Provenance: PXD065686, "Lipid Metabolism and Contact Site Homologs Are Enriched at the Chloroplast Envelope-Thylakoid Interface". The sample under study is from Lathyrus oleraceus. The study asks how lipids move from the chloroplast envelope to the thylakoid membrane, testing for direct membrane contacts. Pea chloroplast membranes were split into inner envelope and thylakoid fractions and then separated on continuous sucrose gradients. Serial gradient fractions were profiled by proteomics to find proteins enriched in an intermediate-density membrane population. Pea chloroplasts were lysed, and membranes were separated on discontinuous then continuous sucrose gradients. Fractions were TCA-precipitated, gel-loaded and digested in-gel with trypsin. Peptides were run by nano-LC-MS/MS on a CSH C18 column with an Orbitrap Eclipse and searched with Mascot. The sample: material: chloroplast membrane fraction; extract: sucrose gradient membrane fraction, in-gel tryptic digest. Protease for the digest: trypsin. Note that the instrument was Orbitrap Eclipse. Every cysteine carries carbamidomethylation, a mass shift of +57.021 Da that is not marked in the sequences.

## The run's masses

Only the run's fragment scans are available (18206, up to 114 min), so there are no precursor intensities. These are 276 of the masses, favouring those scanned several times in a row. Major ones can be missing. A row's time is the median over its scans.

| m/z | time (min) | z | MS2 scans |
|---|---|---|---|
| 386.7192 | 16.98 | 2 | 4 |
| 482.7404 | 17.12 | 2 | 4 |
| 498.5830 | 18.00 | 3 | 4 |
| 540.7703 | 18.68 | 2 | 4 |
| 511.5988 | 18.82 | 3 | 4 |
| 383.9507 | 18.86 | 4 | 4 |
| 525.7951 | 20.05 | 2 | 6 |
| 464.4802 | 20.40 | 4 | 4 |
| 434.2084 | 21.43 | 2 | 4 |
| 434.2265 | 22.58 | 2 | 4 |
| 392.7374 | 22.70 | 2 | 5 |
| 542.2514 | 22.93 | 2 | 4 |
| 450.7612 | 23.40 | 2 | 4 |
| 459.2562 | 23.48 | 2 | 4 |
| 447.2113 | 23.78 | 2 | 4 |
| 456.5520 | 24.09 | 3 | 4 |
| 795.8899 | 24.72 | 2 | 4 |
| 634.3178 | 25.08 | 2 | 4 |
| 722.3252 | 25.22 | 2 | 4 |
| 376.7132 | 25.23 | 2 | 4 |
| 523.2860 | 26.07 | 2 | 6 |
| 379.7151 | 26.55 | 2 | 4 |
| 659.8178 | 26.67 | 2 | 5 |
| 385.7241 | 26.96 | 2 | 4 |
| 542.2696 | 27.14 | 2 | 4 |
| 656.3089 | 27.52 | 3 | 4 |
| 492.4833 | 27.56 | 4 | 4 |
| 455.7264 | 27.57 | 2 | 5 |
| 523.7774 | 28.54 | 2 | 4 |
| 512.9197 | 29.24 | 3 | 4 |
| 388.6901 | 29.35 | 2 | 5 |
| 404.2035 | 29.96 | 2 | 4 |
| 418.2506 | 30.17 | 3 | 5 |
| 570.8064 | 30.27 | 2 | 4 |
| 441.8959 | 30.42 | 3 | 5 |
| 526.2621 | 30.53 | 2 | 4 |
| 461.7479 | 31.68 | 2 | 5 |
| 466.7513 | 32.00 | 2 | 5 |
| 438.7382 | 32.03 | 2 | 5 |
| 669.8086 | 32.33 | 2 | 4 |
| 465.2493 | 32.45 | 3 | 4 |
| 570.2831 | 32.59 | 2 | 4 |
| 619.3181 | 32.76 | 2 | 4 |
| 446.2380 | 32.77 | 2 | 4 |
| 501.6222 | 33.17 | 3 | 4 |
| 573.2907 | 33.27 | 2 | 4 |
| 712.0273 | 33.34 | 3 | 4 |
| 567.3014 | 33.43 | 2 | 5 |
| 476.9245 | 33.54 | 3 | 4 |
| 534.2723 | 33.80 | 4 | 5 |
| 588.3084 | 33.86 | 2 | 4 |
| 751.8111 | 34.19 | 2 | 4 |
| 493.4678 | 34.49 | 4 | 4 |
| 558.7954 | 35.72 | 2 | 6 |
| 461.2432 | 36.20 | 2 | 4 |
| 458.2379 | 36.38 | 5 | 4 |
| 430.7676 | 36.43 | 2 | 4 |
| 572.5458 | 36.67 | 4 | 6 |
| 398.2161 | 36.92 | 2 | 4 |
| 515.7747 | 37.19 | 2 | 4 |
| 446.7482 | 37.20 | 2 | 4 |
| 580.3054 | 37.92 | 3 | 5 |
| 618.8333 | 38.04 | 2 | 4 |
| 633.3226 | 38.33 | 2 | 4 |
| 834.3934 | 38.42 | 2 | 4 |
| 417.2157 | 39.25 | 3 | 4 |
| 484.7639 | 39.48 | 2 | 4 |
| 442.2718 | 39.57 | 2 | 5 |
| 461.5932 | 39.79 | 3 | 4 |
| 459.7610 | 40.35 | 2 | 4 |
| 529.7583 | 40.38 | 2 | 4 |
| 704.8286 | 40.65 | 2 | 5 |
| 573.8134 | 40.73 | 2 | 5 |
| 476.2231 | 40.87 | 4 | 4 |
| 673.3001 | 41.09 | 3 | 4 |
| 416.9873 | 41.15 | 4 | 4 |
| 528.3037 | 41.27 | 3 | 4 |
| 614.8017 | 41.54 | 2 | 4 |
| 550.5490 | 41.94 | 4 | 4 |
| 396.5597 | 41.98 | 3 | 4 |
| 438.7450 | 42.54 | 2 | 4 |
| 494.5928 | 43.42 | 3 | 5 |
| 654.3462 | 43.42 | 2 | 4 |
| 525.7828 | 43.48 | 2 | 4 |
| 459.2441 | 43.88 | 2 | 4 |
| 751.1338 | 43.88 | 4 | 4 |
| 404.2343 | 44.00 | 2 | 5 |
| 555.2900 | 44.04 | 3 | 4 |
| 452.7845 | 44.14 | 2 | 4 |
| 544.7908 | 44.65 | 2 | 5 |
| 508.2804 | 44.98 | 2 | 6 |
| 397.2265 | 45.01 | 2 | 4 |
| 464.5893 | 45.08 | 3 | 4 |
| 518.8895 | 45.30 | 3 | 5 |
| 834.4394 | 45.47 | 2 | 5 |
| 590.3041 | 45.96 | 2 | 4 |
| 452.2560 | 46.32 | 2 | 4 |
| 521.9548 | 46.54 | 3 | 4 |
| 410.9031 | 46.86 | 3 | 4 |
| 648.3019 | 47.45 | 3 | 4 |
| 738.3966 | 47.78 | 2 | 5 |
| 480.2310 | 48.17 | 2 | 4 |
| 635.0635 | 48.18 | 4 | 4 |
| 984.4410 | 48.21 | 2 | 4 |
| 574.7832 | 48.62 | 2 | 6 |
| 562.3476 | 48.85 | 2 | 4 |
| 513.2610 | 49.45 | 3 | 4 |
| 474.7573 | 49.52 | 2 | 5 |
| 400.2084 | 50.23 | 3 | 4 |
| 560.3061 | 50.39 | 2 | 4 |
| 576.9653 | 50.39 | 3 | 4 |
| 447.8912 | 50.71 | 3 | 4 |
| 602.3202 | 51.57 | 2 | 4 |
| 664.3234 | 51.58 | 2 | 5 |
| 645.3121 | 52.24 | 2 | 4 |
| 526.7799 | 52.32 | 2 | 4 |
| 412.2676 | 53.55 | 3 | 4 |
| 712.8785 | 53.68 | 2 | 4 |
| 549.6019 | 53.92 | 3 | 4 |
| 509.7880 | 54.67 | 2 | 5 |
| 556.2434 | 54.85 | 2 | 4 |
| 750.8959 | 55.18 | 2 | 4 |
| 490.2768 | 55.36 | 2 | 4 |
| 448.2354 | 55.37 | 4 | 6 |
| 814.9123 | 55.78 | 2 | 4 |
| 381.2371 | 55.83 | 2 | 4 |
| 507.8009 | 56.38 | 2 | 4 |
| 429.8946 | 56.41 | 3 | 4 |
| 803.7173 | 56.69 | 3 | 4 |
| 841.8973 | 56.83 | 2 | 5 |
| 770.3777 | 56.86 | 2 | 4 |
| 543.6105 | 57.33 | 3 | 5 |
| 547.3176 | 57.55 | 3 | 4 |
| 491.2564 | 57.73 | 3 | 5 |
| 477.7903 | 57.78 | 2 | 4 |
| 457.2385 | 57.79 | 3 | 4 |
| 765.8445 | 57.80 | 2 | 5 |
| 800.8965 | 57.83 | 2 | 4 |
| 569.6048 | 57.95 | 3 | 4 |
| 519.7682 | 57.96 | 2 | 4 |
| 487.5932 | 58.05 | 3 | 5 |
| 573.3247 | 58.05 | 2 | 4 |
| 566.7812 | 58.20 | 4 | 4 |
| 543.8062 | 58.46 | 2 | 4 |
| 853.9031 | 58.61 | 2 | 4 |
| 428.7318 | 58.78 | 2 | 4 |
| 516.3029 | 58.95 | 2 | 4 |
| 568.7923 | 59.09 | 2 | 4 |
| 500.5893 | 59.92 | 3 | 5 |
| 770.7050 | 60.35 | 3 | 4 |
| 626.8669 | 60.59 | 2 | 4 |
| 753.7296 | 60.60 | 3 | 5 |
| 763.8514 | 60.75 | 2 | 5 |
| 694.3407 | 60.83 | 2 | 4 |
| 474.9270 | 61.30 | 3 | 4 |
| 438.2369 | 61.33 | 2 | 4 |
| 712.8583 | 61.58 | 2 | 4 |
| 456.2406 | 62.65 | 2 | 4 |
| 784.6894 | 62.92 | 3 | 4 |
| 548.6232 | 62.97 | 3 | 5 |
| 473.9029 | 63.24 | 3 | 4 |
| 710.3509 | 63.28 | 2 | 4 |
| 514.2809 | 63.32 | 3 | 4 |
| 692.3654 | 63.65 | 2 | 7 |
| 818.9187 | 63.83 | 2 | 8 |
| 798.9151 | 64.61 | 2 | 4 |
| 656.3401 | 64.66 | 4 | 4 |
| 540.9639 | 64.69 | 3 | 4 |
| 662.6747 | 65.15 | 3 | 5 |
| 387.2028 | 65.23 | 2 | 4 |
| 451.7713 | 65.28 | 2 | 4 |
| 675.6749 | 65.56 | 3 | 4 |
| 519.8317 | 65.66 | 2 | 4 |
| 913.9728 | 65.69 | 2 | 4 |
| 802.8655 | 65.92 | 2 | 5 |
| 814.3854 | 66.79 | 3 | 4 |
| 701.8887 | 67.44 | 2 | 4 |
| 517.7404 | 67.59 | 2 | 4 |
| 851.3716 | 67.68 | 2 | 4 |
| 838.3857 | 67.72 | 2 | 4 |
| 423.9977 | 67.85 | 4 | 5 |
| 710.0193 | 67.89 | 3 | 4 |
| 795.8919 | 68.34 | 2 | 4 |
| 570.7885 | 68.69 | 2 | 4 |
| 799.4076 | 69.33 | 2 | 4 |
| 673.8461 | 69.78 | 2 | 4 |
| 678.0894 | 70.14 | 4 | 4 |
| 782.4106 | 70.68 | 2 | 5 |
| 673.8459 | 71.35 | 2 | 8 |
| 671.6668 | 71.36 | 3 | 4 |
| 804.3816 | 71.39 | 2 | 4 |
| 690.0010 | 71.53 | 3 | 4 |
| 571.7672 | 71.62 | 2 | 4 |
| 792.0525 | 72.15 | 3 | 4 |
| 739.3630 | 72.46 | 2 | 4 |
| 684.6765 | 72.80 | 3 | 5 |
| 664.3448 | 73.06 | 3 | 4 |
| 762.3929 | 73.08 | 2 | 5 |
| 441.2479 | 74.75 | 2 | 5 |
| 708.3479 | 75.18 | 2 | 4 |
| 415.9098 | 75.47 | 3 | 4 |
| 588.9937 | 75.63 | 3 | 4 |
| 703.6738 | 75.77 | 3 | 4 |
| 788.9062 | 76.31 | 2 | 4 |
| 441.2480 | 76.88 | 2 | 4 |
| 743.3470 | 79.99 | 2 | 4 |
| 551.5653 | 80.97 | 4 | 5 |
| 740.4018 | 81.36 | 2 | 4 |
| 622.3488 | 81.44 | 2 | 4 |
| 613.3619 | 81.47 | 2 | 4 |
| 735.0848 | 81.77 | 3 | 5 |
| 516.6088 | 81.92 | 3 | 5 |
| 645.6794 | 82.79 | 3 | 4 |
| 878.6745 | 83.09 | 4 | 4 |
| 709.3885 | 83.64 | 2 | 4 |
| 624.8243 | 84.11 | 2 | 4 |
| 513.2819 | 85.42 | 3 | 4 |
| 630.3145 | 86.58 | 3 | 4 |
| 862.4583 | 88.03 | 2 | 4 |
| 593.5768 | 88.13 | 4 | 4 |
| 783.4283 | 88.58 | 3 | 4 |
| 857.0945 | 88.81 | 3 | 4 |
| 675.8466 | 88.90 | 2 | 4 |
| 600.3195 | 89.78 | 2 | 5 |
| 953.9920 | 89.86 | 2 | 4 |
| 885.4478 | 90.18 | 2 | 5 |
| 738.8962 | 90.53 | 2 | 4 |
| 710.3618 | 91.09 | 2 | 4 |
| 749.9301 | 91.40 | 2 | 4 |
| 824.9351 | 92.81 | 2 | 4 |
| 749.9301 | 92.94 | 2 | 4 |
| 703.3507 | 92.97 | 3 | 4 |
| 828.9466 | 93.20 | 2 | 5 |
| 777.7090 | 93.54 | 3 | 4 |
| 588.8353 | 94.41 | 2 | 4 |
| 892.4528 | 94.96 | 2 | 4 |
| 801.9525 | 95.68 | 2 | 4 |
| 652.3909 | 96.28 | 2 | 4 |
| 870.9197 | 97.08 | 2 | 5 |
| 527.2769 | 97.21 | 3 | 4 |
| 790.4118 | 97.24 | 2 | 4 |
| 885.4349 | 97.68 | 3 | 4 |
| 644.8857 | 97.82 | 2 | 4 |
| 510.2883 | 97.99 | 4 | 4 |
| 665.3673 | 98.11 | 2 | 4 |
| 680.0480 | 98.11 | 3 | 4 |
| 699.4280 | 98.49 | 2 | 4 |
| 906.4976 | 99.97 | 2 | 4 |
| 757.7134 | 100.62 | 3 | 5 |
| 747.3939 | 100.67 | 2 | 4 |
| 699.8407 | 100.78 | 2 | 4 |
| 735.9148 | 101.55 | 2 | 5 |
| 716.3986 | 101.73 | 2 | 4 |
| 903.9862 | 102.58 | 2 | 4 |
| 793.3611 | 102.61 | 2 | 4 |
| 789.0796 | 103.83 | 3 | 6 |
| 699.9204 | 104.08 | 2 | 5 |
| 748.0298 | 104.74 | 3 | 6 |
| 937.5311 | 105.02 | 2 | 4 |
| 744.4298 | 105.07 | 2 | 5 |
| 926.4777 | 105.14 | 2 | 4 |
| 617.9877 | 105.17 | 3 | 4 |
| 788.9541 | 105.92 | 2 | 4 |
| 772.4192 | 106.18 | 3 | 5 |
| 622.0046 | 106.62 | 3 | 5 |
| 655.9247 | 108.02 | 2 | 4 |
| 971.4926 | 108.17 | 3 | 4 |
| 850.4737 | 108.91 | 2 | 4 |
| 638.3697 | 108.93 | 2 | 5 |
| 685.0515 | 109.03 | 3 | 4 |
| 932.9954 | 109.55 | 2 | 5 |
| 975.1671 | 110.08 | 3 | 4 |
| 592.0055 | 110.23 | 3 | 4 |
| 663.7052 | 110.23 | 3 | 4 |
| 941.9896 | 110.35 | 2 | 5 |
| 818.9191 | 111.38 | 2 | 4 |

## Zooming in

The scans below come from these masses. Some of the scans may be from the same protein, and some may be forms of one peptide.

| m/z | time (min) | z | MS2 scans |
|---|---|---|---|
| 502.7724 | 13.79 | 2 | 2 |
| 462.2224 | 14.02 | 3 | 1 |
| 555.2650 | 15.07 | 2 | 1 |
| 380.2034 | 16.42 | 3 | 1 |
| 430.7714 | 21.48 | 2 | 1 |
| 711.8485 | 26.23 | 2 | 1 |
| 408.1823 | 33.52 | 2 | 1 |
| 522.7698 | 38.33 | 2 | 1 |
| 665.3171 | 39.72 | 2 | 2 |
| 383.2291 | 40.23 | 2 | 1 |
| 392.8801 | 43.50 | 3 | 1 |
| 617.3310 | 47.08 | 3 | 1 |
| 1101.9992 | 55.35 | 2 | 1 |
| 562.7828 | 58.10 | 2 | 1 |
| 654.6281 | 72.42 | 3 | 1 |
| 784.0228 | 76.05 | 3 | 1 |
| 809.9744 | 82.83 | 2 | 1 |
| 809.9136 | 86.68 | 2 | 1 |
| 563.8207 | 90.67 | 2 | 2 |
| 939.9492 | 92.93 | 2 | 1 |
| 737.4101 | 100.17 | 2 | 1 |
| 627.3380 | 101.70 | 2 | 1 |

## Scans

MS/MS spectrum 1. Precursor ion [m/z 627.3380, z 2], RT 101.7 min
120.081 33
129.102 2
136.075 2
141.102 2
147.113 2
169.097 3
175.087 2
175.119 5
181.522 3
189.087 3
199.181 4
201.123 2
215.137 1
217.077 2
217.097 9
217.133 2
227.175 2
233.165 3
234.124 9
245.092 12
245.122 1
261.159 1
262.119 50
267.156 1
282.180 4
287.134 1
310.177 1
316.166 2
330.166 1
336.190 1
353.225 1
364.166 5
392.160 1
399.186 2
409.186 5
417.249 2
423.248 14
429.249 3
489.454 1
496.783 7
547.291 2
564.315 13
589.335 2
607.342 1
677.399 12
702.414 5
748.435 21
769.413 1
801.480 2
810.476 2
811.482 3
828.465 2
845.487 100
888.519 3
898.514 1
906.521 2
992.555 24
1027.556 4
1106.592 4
Annotation: imm. F (120.081) | internal PA-CO (141.102) | internal PA (169.097) | y1 (175.119) | internal IF-CO (233.165) | a2 (234.124) | b2-NH3 (245.092) | internal IF (261.159) | b2 (262.119) | internal PAI (282.180) | y2-NH3 (287.134) | internal FPA (316.166) | b3-NH3 (392.160) | b3 (409.186) | y3 (417.249) | y7++ (423.248) | internal FPAI (429.249) | y8++ (496.783) | y4-NH3 (547.291) | y4 (564.315) | y5 (677.399) | y6 (748.435) | y7-NH3 (828.465) | y7 (845.487) | y8 (992.555) | y9 (1106.592)
Proposed sequence: FNFPAIFLER (99%)

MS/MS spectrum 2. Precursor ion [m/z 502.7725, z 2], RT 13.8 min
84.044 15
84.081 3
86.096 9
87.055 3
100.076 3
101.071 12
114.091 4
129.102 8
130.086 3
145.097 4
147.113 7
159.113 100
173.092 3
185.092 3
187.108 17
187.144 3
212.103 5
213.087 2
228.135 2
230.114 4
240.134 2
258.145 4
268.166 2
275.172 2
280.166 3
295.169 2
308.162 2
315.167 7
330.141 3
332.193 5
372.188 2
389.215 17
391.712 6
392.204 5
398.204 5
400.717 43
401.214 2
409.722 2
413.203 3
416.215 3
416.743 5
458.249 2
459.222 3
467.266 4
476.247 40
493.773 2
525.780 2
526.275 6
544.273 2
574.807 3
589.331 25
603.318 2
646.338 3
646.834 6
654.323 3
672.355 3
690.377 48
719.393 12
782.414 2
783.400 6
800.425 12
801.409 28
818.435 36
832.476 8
Annotation: imm. Q-NH3 (84.044) | imm. K-NH3 (84.081) | imm. L/I (86.096) | imm. Q (101.071) | y1-H2O (129.102) | y1-NH3 (130.086) | y1 (147.113) | a2 (159.113) | b2 (187.108) | internal VQ (228.135) | y5-NH3++ (230.114) | y2-NH3 (258.145) | y2 (275.172) | y6++ (295.169) | b3 (315.167) | internal SGGQ (330.141) | y3 (332.193) | y4-NH3 (372.188) | y4 (389.215) | b4-H2O (398.204) | y8-H2O++ (400.717) | y8++ (409.722) | b4 (416.215) | y5-NH3 (459.222) | y5 (476.247) | y6 (589.331) | y7 (690.377) | y8-H2O (800.425) | y8-NH3 (801.409) | y8 (818.435)
Proposed sequence: SVQTLSGGQK (99%)

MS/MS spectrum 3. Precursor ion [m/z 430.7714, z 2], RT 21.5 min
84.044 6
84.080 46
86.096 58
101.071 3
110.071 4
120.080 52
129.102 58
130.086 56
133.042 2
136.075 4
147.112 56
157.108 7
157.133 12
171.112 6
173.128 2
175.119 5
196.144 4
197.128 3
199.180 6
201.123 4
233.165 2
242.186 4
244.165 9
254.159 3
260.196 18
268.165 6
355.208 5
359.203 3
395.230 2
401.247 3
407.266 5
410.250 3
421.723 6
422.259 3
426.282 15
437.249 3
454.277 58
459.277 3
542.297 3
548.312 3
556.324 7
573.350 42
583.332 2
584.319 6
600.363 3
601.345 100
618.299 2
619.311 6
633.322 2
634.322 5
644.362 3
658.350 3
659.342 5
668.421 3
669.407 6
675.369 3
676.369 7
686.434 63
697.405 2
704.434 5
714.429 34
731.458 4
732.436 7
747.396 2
Annotation: imm. K-NH3 (84.080) | imm. L/I (86.096) | imm. F (120.080) | y1-H2O (129.102) | y1-NH3 (130.086) | y1 (147.112) | internal TV-CO (173.128) | internal TV (201.123) | y2-H2O (242.186) | b2 (254.159) | y2 (260.196) | b3 (355.208) | y3 (407.266) | precursor-NH3++ (422.259) | a4 (426.282) | b4-NH3 (437.249) | b4 (454.277) | a5 (573.350) | b5-H2O (583.332) | b5-NH3 (584.319) | b5 (601.345) | a6 (686.434) | b6-NH3 (697.405) | y6 (704.434) | b6 (714.429)
Proposed sequence: RPTVFLK (99%)

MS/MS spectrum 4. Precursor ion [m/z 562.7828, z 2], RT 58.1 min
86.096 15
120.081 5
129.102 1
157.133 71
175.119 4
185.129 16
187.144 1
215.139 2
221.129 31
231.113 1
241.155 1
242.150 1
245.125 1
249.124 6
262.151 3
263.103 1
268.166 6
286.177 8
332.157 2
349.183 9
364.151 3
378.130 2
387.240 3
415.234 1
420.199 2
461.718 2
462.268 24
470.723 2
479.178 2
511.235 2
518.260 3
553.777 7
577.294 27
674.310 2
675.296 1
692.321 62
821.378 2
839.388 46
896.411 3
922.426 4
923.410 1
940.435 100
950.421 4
Annotation: imm. L/I (86.096) | imm. F (120.081) | a2 (157.133) | y1 (175.119) | b2 (185.129) | internal IT-CO (187.144) | internal IT (215.139) | internal TF-CO (221.129) | internal TF-H2O (231.113) | y2-NH3 (245.125) | internal TF (249.124) | y2 (262.151) | internal FD (263.103) | b3-H2O (268.166) | b3 (286.177) | y3-NH3 (332.157) | y3 (349.183) | internal TFD (364.151) | internal FDD (378.130) | b4-H2O (415.234) | y7++ (420.199) | y8-H2O++ (461.718) | y4 (462.268) | y8++ (470.723) | internal TFDD (479.178) | y9-H2O++ (518.260) | precursor-H2O++ (553.777) | y5 (577.294) | y6-H2O (674.310) | y6-NH3 (675.296) | y6 (692.321) | y7-H2O (821.378) | y7 (839.388) | y8-H2O (922.426) | y8-NH3 (923.410) | y8 (940.435)
Proposed sequence: AITFDDLSSR (99%)

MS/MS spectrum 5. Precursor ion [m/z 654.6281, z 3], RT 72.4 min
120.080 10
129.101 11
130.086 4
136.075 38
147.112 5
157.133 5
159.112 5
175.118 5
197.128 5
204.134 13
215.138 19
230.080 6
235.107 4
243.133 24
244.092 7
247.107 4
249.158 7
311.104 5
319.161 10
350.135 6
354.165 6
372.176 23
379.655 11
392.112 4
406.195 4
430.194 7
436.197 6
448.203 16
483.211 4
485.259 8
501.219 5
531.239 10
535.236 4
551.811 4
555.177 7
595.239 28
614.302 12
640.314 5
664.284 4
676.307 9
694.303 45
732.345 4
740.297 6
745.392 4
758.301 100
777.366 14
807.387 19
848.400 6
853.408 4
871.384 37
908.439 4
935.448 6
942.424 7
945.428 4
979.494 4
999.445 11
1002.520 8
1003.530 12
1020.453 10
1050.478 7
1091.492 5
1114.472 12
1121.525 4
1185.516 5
Annotation: y1-H2O (129.101) | y1-NH3 (130.086) | imm. Y (136.075) | y1 (147.112) | y2 (204.134) | a2 (215.138) | internal YA (235.107) | b2 (243.133) | internal ADG (244.092) | internal YM[Oxidation] (311.104) | y3 (319.161) | internal YAD (350.135) | b3-H2O (354.165) | b3 (372.176) | y6++ (379.655) | internal M[Oxidation]ED (392.112) | internal LEY (406.195) | y4-H2O (430.194) | y7++ (436.197) | y4 (448.203) | b4 (485.259) | internal EELE (501.219) | y5-CH4SO (531.239) | internal ELEY (535.236) | internal YM[Oxidation]ED (555.177) | y5 (595.239) | b5 (614.302) | y6-CH4SO (694.303) | y6-H2O (740.297) | y6 (758.301) | b6 (777.366) | y7-CH4SO (807.387) | b7 (848.400) | y7 (871.384) | y9-CH4SO (935.448) | y8 (942.424) | b8-H2O (945.428) | y9 (999.445) | b9 (1020.453) | y10-CH4SO (1050.478) | b10 (1091.492) | y10 (1114.472) | y11 (1185.516)
Proposed sequence: LEELEYADGAIYM[Oxidation]EDGK (99%)

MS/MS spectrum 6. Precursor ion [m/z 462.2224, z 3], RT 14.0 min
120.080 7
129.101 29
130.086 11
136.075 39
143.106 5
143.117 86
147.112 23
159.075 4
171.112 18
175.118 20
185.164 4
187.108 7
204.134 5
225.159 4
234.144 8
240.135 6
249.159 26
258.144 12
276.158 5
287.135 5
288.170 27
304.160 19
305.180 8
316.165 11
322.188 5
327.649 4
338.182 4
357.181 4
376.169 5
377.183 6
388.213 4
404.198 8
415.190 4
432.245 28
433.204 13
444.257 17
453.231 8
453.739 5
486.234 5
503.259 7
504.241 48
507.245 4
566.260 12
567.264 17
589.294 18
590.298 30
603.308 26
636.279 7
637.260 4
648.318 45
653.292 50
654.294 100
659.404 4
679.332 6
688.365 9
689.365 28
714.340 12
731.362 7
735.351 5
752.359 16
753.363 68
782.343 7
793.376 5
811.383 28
Annotation: imm. Y (136.075) | y1 (175.118) | y2-NH3 (287.135) | y2 (304.160) | b5++ (327.649) | y6-H2O++ (357.181) | b3 (404.198) | y3-H2O (415.190) | y3 (433.204) | y4-H2O (486.234) | b4-CH4SO (503.259) | y4 (504.241) | b4 (567.264) | y5 (603.308) | b5-H2O (636.279) | b5-NH3 (637.260) | b5 (654.294) | y6-NH3 (714.340) | y6 (731.362) | b6 (782.343)
Proposed sequence: M[Oxidation]KQYSQVAEER (99%)
Further peaks fit a co-eluting peptide: GLVSNM[Oxidation]TGK [z=2] - y1 (147.112) | b2 (171.112) | y2 (204.134) | y3 (305.180) | y5 (566.260) | y6 (653.292) | y7 (752.359)

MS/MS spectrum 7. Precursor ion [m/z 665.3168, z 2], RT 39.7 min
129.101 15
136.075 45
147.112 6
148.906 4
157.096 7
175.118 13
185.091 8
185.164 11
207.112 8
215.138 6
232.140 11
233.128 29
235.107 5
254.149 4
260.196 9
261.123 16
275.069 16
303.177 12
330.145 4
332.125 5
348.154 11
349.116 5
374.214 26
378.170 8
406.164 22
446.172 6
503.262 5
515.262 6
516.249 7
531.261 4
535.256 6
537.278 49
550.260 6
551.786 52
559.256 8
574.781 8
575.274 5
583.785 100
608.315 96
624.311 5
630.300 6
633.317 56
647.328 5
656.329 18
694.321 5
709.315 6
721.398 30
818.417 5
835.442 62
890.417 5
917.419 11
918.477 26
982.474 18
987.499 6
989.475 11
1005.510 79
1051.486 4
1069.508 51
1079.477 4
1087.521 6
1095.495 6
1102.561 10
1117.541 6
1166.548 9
Annotation: imm. Y (136.075) | internal PS-CO (157.096) | y1 (175.118) | internal PS (185.091) | internal AY-CO (207.112) | y2 (232.140) | a2 (233.128) | internal AY (235.107) | b2 (261.123) | y3 (303.177) | b3-H2O (330.145) | internal PSM[Oxidation] (332.125) | b3 (348.154) | internal SM[Oxidation]N (349.116) | y4 (374.214) | internal PSM[Oxidation]N (446.172) | y10-CH4SO++ (503.262) | y10++ (535.256) | y5 (537.278) | y11-CH4SO++ (551.786) | internal PSM[Oxidation]NL (559.256) | y11-H2O++ (574.781) | y11-NH3++ (575.274) | y11++ (583.785) | y6 (608.315) | precursor-CH4SO++ (633.317) | y7 (721.398) | y8-NH3 (818.417) | y8 (835.442) | y9-CH4SO (918.477) | y9 (982.474) | y10-CH4SO (1005.510) | y10 (1069.508) | y11-CH4SO (1102.561)
Proposed sequence: YPSM[Oxidation]NLAYAAGR (99%)

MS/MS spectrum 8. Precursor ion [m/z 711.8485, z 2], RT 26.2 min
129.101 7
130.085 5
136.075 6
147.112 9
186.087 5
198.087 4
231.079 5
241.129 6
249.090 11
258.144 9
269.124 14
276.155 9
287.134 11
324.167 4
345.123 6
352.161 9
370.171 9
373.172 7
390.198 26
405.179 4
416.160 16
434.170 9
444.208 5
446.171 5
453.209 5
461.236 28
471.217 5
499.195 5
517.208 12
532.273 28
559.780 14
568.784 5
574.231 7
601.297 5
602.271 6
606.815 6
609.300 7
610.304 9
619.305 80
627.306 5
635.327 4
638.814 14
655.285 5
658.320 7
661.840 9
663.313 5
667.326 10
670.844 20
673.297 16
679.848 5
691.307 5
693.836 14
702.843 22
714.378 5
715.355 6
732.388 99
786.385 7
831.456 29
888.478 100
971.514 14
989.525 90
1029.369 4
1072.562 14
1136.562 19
Annotation: y1-H2O (129.101) | y1-NH3 (130.085) | y1 (147.112) | b3 (186.087) | internal TM[Oxidation]-H2O (231.079) | internal TM[Oxidation] (249.090) | y2-H2O (258.144) | b4-H2O (269.124) | y2 (276.155) | b4 (287.134) | b5-CH4SO (370.171) | y3-NH3 (373.172) | y3 (390.198) | internal M[Oxidation]TGV (405.179) | b5-H2O (416.160) | b5 (434.170) | y4-NH3 (444.208) | y4 (461.236) | b6-CH4SO (471.217) | b6-H2O (517.208) | y5 (532.273) | y11-H2O++ (559.780) | y11++ (568.784) | b7-H2O (574.231) | y6-H2O (601.297) | y12-H2O++ (610.304) | y6 (619.305) | b8-CH4SO (627.306) | y13-H2O++ (638.814) | a8 (663.313) | y14-H2O++ (667.326) | b8-H2O (673.297) | precursor-CH4SO++ (679.848) | b8 (691.307) | precursor-H2O++ (702.843) | y7-H2O (714.378) | y7-NH3 (715.355) | y7 (732.388) | b9-H2O (786.385) | y8 (831.456) | y9 (888.478) | y10-H2O (971.514) | y10 (989.525) | y11-CH4SO (1072.562) | y11 (1136.562)
Proposed sequence: AGGTM[Oxidation]TGVLSAANEK (99%)

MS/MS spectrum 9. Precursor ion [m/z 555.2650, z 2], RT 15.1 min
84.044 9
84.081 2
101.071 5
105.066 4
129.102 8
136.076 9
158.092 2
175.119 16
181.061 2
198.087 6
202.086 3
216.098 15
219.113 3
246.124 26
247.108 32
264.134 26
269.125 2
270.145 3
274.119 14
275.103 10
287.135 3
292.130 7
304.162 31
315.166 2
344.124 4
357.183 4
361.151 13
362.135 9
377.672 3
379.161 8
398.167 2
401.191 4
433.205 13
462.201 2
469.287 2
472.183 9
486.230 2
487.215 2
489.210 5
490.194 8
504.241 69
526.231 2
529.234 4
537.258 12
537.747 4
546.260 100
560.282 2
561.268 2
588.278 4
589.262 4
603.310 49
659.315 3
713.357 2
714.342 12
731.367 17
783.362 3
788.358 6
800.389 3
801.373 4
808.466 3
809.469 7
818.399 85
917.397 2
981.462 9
Against scan 6, this peptide measures about 275.13 Da lighter. Recurring here: scan 6's y1, y2, y3, y4, y5 and y6. Shifted by that mass: that scan's b4 to 292.130 (b2 here), b5 to 379.161 (b3 here).
Annotation: imm. E-H2O (84.044) | a1 (101.071) | imm. Y (136.076) | y1-NH3 (158.092) | y1 (175.119) | internal SQ-H2O (198.087) | internal SQ (216.098) | a2 (264.134) | b2-H2O (274.119) | b2-NH3 (275.103) | y2-NH3 (287.135) | b2 (292.130) | y2 (304.162) | internal SQV (315.166) | y6-H2O++ (357.183) | b3-H2O (361.151) | b3-NH3 (362.135) | b3 (379.161) | y7-NH3++ (401.191) | y3 (433.205) | y4-H2O (486.230) | y4-NH3 (487.215) | b4-H2O (489.210) | b4-NH3 (490.194) | y4 (504.241) | precursor-H2O++ (546.260) | b5-H2O (588.278) | b5-NH3 (589.262) | y5 (603.310) | b6-H2O (659.315) | y6-H2O (713.357) | y6-NH3 (714.342) | y6 (731.367) | b7-H2O (788.358) | y7-H2O (800.389) | y7-NH3 (801.373) | y7 (818.399) | b8-H2O (917.397) | y8 (981.462)
Proposed sequence: QYSQVAEER (99%)

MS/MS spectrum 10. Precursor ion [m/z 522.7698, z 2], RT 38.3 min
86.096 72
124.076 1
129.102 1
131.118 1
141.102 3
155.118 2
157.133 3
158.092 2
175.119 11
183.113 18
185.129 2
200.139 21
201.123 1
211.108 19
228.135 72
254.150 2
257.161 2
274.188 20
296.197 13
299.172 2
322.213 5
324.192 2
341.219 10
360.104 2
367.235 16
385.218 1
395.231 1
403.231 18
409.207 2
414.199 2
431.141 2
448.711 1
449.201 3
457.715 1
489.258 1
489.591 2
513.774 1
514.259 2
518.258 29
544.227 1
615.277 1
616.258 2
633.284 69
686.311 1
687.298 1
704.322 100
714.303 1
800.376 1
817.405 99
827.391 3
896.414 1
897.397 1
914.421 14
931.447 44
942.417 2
Annotation: imm. L/I (86.096) | internal LA-CO (157.133) | y1-NH3 (158.092) | y1 (175.119) | internal LA (185.129) | a2 (200.139) | b2-NH3 (211.108) | b2 (228.135) | y2-NH3 (257.161) | y2 (274.188) | internal NLA (299.172) | b3-NH3 (324.192) | b3 (341.219) | internal DDE (360.104) | y3-H2O (385.218) | b4-NH3 (395.231) | y3 (403.231) | y7++ (409.207) | internal NLAD (414.199) | internal ADDE (431.141) | y8-NH3++ (457.715) | precursor-NH3++ (514.259) | y4 (518.258) | y5-H2O (615.277) | y5-NH3 (616.258) | y5 (633.284) | y6-H2O (686.311) | y6-NH3 (687.298) | y6 (704.322) | y7-NH3 (800.376) | y7 (817.405) | y8-NH3 (914.421) | y8 (931.447)
Proposed sequence: INLADDEVR (99%)

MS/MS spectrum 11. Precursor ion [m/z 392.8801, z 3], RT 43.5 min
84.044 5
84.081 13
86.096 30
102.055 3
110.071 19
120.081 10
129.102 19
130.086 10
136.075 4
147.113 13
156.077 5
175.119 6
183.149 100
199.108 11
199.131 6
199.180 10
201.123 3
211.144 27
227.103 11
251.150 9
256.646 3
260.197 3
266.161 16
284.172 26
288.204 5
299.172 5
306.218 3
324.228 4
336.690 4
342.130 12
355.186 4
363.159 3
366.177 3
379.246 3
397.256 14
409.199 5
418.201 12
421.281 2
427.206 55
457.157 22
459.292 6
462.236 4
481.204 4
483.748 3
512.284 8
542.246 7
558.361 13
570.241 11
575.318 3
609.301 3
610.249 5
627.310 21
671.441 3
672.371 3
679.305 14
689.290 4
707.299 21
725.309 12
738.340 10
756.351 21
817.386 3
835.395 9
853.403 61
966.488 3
Annotation: imm. E-H2O (84.044) | imm. K-NH3 (84.081) | imm. L/I (86.096) | imm. E (102.055) | imm. H (110.071) | y1-H2O (129.102) | y1-NH3 (130.086) | y1 (147.113) | a2 (183.149) | internal PE-CO (199.108) | y3++ (199.131) | b2 (211.144) | internal PE (227.103) | internal LH (251.150) | y4++ (256.646) | y2-H2O (266.161) | y2 (284.172) | b3-H2O (306.218) | b3 (324.228) | internal PED (342.130) | y9+++ (355.186) | internal DLH (366.177) | y3-H2O (379.246) | y3 (397.256) | y7-H2O++ (418.201) | b4 (421.281) | y7++ (427.206) | internal PEDD (457.157) | internal DDLH (481.204) | y8++ (483.748) | y4 (512.284) | internal PEDDL (570.241) | y5-H2O (609.301) | y5 (627.310) | internal PEDDLH (707.299) | y6-H2O (738.340) | y6 (756.351) | y7-H2O (835.395) | y7 (853.403) | y8 (966.488)
Proposed sequence: LPLPEDDLHK (99%)

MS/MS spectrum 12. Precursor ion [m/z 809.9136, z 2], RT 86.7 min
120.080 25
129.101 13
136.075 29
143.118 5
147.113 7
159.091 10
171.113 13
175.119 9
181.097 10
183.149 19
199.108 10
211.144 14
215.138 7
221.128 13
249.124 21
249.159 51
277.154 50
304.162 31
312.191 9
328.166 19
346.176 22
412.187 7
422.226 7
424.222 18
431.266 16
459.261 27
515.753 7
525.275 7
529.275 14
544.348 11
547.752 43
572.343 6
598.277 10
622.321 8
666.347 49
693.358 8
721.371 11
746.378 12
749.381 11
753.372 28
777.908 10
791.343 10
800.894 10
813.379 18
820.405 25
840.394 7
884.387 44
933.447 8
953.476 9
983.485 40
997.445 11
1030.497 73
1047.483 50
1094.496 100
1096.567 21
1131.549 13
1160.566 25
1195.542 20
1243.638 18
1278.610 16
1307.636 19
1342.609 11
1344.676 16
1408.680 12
Annotation: imm. F (120.080) | y1-H2O (129.101) | imm. Y (136.075) | y1 (147.113) | a2 (183.149) | b2 (211.144) | b3 (312.191) | internal PTF-H2O (328.166) | internal PTF (346.176) | y4 (422.226) | internal FLY (424.222) | a4 (431.266) | b4 (459.261) | internal TFLY (525.275) | a5 (544.348) | b5 (572.343) | internal PTFLY (622.321) | y6 (666.347) | internal PTFLYA (693.358) | y13-CH4SO++ (721.371) | y7-CH4SO (749.381) | y13++ (753.372) | y7 (813.379) | b8 (953.476) | y9-CH4SO (983.485) | y9 (1047.483) | y10-CH4SO (1096.567) | y10 (1160.566) | y11-CH4SO (1243.638) | y11 (1307.636) | y12-CH4SO (1344.676) | y12 (1408.680)
Proposed sequence: IPTFLYAM[Oxidation]PFSSTK (99%)

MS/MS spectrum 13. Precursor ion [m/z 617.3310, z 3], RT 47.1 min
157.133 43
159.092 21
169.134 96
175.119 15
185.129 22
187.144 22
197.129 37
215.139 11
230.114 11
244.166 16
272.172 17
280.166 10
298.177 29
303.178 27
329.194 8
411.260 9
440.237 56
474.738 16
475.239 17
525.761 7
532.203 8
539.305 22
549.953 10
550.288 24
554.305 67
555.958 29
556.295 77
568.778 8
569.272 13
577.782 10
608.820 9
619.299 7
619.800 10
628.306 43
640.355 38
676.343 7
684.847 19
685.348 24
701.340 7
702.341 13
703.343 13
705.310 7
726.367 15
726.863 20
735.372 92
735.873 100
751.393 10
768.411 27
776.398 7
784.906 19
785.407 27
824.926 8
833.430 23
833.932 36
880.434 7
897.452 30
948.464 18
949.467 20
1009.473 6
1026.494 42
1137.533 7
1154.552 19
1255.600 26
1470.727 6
Annotation: a2 (157.133) | internal PV-CO (169.134) | y1 (175.119) | b2 (185.129) | internal TL-CO (187.144) | internal PV (197.129) | internal TL (215.139) | internal TQ (230.114) | internal PVT-H2O (280.166) | internal PVT (298.177) | y2 (303.178) | internal PVTL (411.260) | y3 (440.237) | y4 (539.305) | y14+++ (555.958) | y9-H2O++ (568.778) | y9-NH3++ (569.272) | y9++ (577.782) | y10-H2O++ (619.299) | y10-H2O++ M+1 (619.800) | y10++ (628.306) | y5 (640.355) | y11++ (684.847) | y11++ M+1 (685.348) | y12-H2O++ (726.367) | y12-NH3++ (726.863) | y12++ (735.372) | y12++ M+1 (735.873) | y6 (768.411) | y13-NH3++ (776.398) | y13++ (784.906) | y13++ M+1 (785.407) | y14-NH3++ (824.926) | y14++ (833.430) | y14++ M+1 (833.932) | y7-NH3 (880.434) | y7 (897.452) | y8-NH3 (1009.473) | y8 (1026.494) | y9-NH3 (1137.533) | y9 (1154.552) | y10 (1255.600)
Proposed sequence: LAPVTLTQEEQTVHQR (99%)

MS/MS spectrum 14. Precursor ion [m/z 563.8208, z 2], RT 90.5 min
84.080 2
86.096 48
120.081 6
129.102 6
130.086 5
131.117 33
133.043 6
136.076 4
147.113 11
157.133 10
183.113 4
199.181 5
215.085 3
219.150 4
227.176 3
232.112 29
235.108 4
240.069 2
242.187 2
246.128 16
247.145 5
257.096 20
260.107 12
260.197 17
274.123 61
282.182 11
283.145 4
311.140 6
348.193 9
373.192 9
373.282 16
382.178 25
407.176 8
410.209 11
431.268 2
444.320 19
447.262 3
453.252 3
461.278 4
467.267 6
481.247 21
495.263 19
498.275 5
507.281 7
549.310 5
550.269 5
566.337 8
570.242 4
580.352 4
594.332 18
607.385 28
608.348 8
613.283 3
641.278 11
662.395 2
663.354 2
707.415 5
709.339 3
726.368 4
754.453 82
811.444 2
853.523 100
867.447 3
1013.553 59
Annotation: imm. K-NH3 (84.080) | imm. L/I (86.096) | imm. F (120.081) | y1-H2O (129.102) | y1-NH3 (130.086) | imm. C(cam) (133.043) | imm. Y (136.076) | y1 (147.113) | internal LL-CO (199.181) | internal VF-CO (219.150) | internal LL (227.176) | internal CV-CO (232.112) | internal YA (235.108) | y2-H2O (242.187) | a2 (246.128) | internal VF (247.145) | internal CV (260.107) | y2 (260.197) | b2 (274.123) | internal FY-CO (283.145) | internal FY (311.140) | internal YAL (348.193) | b3 (373.192) | y3 (373.282) | internal FYA (382.178) | internal CVF (407.176) | internal VFY (410.209) | y4 (444.320) | internal YALL (461.278) | internal VFYA (481.247) | internal FYAL (495.263) | y8++ (507.281) | internal CVFY (570.242) | y5 (607.385) | y6 (754.453) | y7 (853.523) | b7 (867.447) | y8 (1013.553)
Proposed sequence: ICVFYALLK (99%)

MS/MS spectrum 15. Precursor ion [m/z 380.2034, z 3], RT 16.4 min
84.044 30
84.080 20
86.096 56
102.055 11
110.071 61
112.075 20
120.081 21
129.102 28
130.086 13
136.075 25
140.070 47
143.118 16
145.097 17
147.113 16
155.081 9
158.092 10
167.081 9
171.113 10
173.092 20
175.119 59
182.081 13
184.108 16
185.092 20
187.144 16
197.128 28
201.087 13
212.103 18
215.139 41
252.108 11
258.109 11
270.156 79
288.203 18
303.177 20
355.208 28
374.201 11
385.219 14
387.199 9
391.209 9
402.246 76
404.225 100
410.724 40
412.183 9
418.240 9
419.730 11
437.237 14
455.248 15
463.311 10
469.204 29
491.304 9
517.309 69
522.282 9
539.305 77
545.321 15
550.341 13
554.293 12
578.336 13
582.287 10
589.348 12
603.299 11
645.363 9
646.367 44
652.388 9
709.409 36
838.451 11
Annotation: imm. E-H2O (84.044) | imm. L/I (86.096) | imm. E (102.055) | imm. H (110.071) | internal GL-CO (143.118) | internal TA-CO (145.097) | internal TA-H2O (155.081) | y1-NH3 (158.092) | internal GL (171.113) | internal TA (173.092) | y1 (175.119) | internal AE (201.087) | b2-H2O (212.103) | internal HN (252.108) | internal AEG (258.109) | y4++ (270.156) | y2 (288.203) | y6++ (355.208) | precursor-H2O+++ (374.201) | y3-NH3 (385.219) | y3 (402.246) | y7-H2O++ (410.724) | b4-H2O (412.183) | y7++ (419.730) | y8++ (455.248) | b5-H2O (469.204) | y4-NH3 (522.282) | y4 (539.305) | b6-H2O (582.287) | y5 (652.388) | y6 (709.409) | y7 (838.451)
Proposed sequence: QTAEGLHNLR (99%)

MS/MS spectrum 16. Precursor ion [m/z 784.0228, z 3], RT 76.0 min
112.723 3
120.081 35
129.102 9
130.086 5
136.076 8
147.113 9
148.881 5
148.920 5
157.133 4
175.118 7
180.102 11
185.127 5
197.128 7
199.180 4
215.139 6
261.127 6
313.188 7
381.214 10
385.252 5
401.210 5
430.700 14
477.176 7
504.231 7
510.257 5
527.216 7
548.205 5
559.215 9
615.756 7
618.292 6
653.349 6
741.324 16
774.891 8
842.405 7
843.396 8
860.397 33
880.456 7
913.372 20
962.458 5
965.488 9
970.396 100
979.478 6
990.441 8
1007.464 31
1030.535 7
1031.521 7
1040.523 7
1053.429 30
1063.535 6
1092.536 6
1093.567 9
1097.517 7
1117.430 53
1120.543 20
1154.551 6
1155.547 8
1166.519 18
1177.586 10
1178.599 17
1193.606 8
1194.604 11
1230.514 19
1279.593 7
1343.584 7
Annotation: imm. F (120.081) | y1-H2O (129.102) | y1-NH3 (130.086) | y1 (147.113) | a2 (157.133) | b2 (185.127) | internal LM[Oxidation] (261.127) | b3 (313.188) | y3 (381.214) | y4 (510.257) | y10-CH4SO++ (527.216) | y10++ (559.215) | y11++ (615.756) | b6 (618.292) | y6 (741.324) | b9 (860.397) | y8 (913.372) | y9 (970.396) | b10-NH3 (990.441) | b10 (1007.464) | y10-CH4SO (1053.429) | y10 (1117.430) | b11 (1120.543) | y11-CH4SO (1166.519) | y11 (1230.514) | y12-CH4SO (1279.593)
Proposed sequence: LAQASM[Oxidation]GNAFLLM[Oxidation]GGDCAESFK (99%)

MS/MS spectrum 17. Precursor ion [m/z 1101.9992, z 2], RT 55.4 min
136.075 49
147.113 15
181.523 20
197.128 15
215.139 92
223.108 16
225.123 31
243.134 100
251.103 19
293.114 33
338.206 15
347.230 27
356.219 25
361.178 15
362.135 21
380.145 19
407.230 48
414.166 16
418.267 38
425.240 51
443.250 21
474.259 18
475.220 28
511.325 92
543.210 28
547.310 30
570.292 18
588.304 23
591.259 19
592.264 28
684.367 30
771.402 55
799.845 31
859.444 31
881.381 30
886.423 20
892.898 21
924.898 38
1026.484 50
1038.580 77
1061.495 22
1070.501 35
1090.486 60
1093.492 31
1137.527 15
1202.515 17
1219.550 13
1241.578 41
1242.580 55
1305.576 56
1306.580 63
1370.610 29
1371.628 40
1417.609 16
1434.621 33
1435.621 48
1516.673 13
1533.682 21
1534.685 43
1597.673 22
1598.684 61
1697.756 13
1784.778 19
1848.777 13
Annotation: imm. Y (136.075) | y1 (147.113) | a2 (215.139) | b2-H2O (225.123) | b2 (243.134) | b3-H2O (338.206) | y3 (347.230) | b3 (356.219) | internal YES-H2O (362.135) | internal YES (380.145) | internal SYY (414.166) | y4 (418.267) | b4-H2O (425.240) | b4 (443.250) | internal SYYE (543.210) | y5 (547.310) | b5-H2O (588.304) | y6 (684.367) | y7 (771.402) | y8 (886.423) | y10-CH4SO (1026.484) | y10 (1090.486) | precursor-NH3++ (1093.492) | y12-CH4SO (1241.578) | y12-CH4SO M+1 (1242.580) | y12 (1305.576) | y12 M+1 (1306.580) | y13 (1434.621) | y13 M+1 (1435.621) | y14-CH4SO (1533.682) | y14 (1597.673)
Proposed sequence: ELISYYESQGM[Oxidation]DSHEASLK (99%)

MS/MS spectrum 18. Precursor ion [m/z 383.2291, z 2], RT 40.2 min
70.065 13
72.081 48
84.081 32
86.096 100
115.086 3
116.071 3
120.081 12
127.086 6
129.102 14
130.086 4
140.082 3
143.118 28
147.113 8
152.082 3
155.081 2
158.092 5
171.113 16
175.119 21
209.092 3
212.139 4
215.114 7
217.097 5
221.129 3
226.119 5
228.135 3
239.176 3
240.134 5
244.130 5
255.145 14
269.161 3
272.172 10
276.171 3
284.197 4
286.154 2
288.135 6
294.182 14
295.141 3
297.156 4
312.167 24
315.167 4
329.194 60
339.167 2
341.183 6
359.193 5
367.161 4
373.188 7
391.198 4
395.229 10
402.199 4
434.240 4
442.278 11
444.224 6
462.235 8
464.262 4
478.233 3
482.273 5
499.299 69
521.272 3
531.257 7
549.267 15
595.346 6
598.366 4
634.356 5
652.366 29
Annotation: imm. K-NH3 (84.081) | imm. L/I (86.096) | imm. F (120.081) | y1-H2O (129.102) | y1-NH3 (130.086) | a2 (143.118) | y1 (147.113) | b2 (171.113) | b3-H2O (240.134) | y2-H2O (276.171) | y2 (294.182) | internal GSLT (359.193) | y3 (395.229) | y5 (595.346) | y6-H2O (634.356) | y6 (652.366)
Proposed sequence: IGSLTFK (95%)
Further peaks fit a co-eluting peptide: DKFSAVGLGPR [z=3] - y1 (175.119) | b2 (244.130) | y2 (272.172) | y3 (329.194) | b3 (391.198) | y4 (442.278) | b4 (478.233) | y5 (499.299) | b5 (549.267) | y6 (598.366)

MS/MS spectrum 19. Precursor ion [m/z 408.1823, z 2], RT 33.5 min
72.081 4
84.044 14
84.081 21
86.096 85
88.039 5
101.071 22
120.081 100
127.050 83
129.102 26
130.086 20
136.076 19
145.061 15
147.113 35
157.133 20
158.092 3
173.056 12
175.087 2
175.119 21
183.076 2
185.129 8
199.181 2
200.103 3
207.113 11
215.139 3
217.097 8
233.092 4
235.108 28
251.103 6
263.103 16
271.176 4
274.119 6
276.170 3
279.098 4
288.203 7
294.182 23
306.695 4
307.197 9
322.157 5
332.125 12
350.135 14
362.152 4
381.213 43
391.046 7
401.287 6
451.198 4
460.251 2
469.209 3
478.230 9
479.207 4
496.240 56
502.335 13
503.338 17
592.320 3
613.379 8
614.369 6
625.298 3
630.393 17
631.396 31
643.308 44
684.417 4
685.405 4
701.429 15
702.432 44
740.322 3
Annotation: imm. K-NH3 (84.081) | imm. D (88.039) | imm. F (120.081) | y1-H2O (129.102) | y1-NH3 (130.086) | a2 (145.061) | y1 (147.113) | b2 (173.056) | y2-H2O (276.170) | y2 (294.182) | y5++ (322.157) | internal FDS-H2O (332.125) | internal FDS (350.135) | y3 (381.213) | y4-H2O (478.230) | y4 (496.240) | y5-H2O (625.298) | y5 (643.308) | y6-H2O (740.322)
Proposed sequence: GDFDSFK (99%)
Further peaks fit a co-eluting peptide: IAQTLLR [z=2] - y1 (175.119) | b2 (185.129) | y2 (288.203) | y3 (401.287) | y4 (502.335) | y5 (630.393) | y6 (701.429)

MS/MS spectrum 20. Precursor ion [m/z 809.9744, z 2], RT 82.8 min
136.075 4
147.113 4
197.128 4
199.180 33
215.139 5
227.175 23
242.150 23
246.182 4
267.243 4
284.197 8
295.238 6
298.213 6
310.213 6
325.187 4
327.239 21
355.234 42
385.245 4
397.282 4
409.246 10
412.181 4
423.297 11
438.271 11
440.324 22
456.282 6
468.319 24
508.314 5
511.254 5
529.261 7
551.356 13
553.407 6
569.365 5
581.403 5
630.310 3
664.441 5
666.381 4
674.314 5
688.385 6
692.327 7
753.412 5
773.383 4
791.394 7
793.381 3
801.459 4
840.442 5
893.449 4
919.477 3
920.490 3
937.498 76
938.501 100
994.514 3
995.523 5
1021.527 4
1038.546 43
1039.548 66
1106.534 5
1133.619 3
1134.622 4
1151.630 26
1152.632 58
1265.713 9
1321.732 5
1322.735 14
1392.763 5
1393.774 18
Annotation: imm. Y (136.075) | y1 (147.113) | internal LT-H2O (197.128) | a2 (199.180) | internal LT (215.139) | b2 (227.175) | internal LAG (242.150) | y2 (246.182) | internal GLL (284.197) | b3 (298.213) | a4 (327.239) | b4 (355.234) | internal GLLT (385.245) | y3 (409.246) | a5 (440.324) | b5 (468.319) | y4 (508.314) | internal PSSGTV (529.261) | a6 (553.407) | b6 (581.403) | b7-H2O (664.441) | y6 (666.381) | y14-NH3++ (688.385) | y7 (753.412) | precursor-NH3++ (801.459) | y8 (840.442) | y9 (937.498) | y10-NH3 (1021.527) | y10 (1038.546) | y11-H2O (1133.619) | y11-H2O M+1 (1134.622) | y11 (1151.630) | y13 (1321.732) | y14 (1392.763)
Proposed sequence: ILAGLLTPSSGTVYVK (99%)

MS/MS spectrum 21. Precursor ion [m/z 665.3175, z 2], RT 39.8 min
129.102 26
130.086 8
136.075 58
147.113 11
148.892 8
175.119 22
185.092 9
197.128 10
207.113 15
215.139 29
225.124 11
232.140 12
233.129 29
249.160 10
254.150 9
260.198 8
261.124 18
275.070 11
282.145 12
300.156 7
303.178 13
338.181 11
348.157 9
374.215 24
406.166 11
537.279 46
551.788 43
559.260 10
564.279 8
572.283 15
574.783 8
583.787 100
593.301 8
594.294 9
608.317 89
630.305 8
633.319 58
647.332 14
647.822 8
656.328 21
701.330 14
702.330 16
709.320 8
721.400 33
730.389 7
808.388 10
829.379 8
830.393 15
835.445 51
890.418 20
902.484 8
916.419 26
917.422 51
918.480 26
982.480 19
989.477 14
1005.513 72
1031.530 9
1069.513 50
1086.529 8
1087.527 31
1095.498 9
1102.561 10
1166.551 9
Same precursor as scan 7 and at about the same time. Recurring here: that scan's y4, y5, y6, y7, y8, y9, y10 and y11++.
Annotation: imm. Y (136.075) | y1 (175.119) | internal PS (185.092) | y2 (232.140) | a2 (233.129) | b2 (261.124) | y3 (303.178) | b3 (348.157) | y4 (374.215) | y5 (537.279) | y11-CH4SO++ (551.788) | y11-H2O++ (574.783) | y11++ (583.787) | y6 (608.317) | precursor-CH4SO++ (633.319) | y7 (721.400) | y8 (835.445) | y9-CH4SO (918.480) | y9 (982.480) | y10-CH4SO (1005.513) | y10 (1069.513) | y11-CH4SO (1102.561)
Proposed sequence: YPSM[Oxidation]NLAYAAGR (99%)

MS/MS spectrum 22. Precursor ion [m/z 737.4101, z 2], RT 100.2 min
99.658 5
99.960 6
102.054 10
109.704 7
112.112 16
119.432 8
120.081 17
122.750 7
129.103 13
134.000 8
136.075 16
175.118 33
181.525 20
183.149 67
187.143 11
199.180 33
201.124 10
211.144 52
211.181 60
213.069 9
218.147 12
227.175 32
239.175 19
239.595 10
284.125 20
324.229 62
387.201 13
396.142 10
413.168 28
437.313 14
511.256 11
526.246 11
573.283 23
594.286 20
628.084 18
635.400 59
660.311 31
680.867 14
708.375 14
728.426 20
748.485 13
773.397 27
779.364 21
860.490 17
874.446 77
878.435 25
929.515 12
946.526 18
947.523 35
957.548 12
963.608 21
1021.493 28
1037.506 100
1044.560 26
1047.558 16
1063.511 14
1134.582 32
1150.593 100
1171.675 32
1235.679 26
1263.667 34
Annotation: imm. Y (136.075) | y1 (175.118) | a2 (183.149) | internal IL-CO (199.180) | internal LS (201.124) | b2 (211.144) | internal IL (227.175) | b3 (324.229) | y3 (387.201) | b4 (437.313) | y4 (573.283) | y5 (660.311) | y11++ (680.867) | y6 (773.397) | y7 (874.446) | y8 (1037.506) | y9 (1150.593) | y10 (1263.667)
Proposed sequence: LPILYTLSWPDR (99%)

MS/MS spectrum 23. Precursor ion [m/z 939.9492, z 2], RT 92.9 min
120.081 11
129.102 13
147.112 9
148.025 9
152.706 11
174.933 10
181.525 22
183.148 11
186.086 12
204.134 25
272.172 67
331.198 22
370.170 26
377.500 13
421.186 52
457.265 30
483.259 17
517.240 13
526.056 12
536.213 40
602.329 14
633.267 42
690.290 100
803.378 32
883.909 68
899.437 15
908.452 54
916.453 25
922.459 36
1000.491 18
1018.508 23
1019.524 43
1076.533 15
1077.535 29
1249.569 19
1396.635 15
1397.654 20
Annotation: imm. F (120.081) | y1-H2O (129.102) | y1 (147.112) | a2 (183.148) | internal GQ (186.086) | y2 (204.134) | internal PSGQ (370.170) | y4 (421.186) | b5 (483.259) | internal PSGQF (517.240) | y5 (536.213) | y6 (633.267) | y7 (690.290) | y8 (803.378) | y9-NH3 (899.437) | y9 (916.453) | b9 (1076.533) | y11 (1249.569) | y12 (1396.635)
Proposed sequence: IPSGQFWM[Oxidation]LLGPN[Deamidated]GCGK (98%)

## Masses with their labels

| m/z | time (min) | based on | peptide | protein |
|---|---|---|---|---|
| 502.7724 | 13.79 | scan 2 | SVQTLSGGQK | ABC transporter I member 10 (A0A9D4WQY7) |
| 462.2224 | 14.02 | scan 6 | M[Oxidation]KQYSQVAEER | Small ribosomal subunit protein uS5c (A0A9D4ZVY5) |
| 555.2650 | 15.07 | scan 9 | QYSQVAEER | Small ribosomal subunit protein uS5c (A0A9D4ZVY5) |
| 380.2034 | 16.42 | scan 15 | QTAEGLHNLR | Photosynthetic NDH subunit of lumenal location 2 (A0A9D4YFL2) |
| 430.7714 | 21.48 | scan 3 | RPTVFLK | Sister chromatid cohesion protein 1 (A0A9D4WI47) |
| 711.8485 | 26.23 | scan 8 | AGGTM[Oxidation]TGVLSAANEK | 1-deoxy-D-xylulose-5-phosphate reductoisomerase (A0A9D4XDR1) |
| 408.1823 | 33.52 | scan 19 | GDFDSFK | Coenzyme Q-binding protein COQ10 START domain-containing protein (A0A9D4VIV4) |
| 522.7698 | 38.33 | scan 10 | INLADDEVR | ABC transporter I member 10 (A0A9D4WQY7) |
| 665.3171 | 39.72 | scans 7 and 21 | YPSM[Oxidation]NLAYAAGR | 1-deoxy-D-xylulose-5-phosphate reductoisomerase (A0A9D4XDR1) |
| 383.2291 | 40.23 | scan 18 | IGSLTFK | 1-deoxy-D-xylulose-5-phosphate reductoisomerase (A0A9D4XDR1) |
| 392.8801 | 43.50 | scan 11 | LPLPEDDLHK | Coenzyme Q-binding protein COQ10 START domain-containing protein (A0A9D4VIV4) |
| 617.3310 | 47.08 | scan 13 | LAPVTLTQEEQTVHQR | Sister chromatid cohesion protein 1 (A0A9D4WI47) |
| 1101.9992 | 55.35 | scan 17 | ELISYYESQGM[Oxidation]DSHEASLK | Uncharacterized protein (A0A9D4ZTV3) |
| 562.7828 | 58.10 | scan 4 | AITFDDLSSR | Phospho-2-dehydro-3-deoxyheptonate aldolase (A0A9D5BRX0) |
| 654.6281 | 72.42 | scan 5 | LEELEYADGAIYM[Oxidation]EDGK | ABC transporter I member 10 (A0A9D4WQY7) |
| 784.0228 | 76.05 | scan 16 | LAQASM[Oxidation]GNAFLLM[Oxidation]GGDCAESFK | Phospho-2-dehydro-3-deoxyheptonate aldolase (A0A9D5BRX0) |
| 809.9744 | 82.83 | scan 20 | ILAGLLTPSSGTVYVK | ABC transporter I member 10 (A0A9D4WQY7) |
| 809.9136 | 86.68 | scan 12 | IPTFLYAM[Oxidation]PFSSTK | lycopene beta-cyclase (A0A9D4XTR3) |
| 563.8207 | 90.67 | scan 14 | ICVFYALLK | Uncharacterized protein (A0A9D5AG35) |
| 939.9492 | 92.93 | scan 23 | IPSGQFWM[Oxidation]LLGPN[Deamidated]GCGK | ABC transporter I member 10 (A0A9D4WQY7) |
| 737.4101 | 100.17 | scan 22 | LPILYTLSWPDR | 1-deoxy-D-xylulose-5-phosphate reductoisomerase (A0A9D4XDR1) |
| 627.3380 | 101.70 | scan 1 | FNFPAIFLER | Coenzyme Q-binding protein COQ10 START domain-containing protein (A0A9D4VIV4) |

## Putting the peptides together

- Scans 1, 11 and 19: 3 peptides of Coenzyme Q-binding protein COQ10 START domain-containing protein (KIW84_071213, A0A9D4VIV4). These scans cover residues 209-218, 245-254 and 413-419 of its 714 residues.
- Scans 2, 5, 10, 20 and 23: 5 peptides of ABC transporter I member 10 (KIW84_052005, A0A9D4WQY7). These scans cover residues 75-91, 97-112, 142-150, 169-178 and 234-250 of its 277 residues.
- Scans 3 and 13: 2 peptides of Sister chromatid cohesion protein 1 (KIW84_050274, A0A9D4WI47). These scans cover residues 162-177 and 187-193 of its 325 residues.
- Scans 4 and 16: 2 peptides of Phospho-2-dehydro-3-deoxyheptonate aldolase (KIW84_015708, A0A9D5BRX0). These scans cover residues 99-120 and 456-465 of its 507 residues.
- Scans 6 and 9: 2 peptides of Small ribosomal subunit protein uS5c (KIW84_072995, A0A9D4ZVY5). These scans cover residues 295-305 of its 314 residues.
- Scans 7, 8, 18, 21 and 22: 4 peptides of 1-deoxy-D-xylulose-5-phosphate reductoisomerase (KIW84_041834, A0A9D4XDR1). These scans cover residues 344-355, 371-377 and 384-410 of its 474 residues.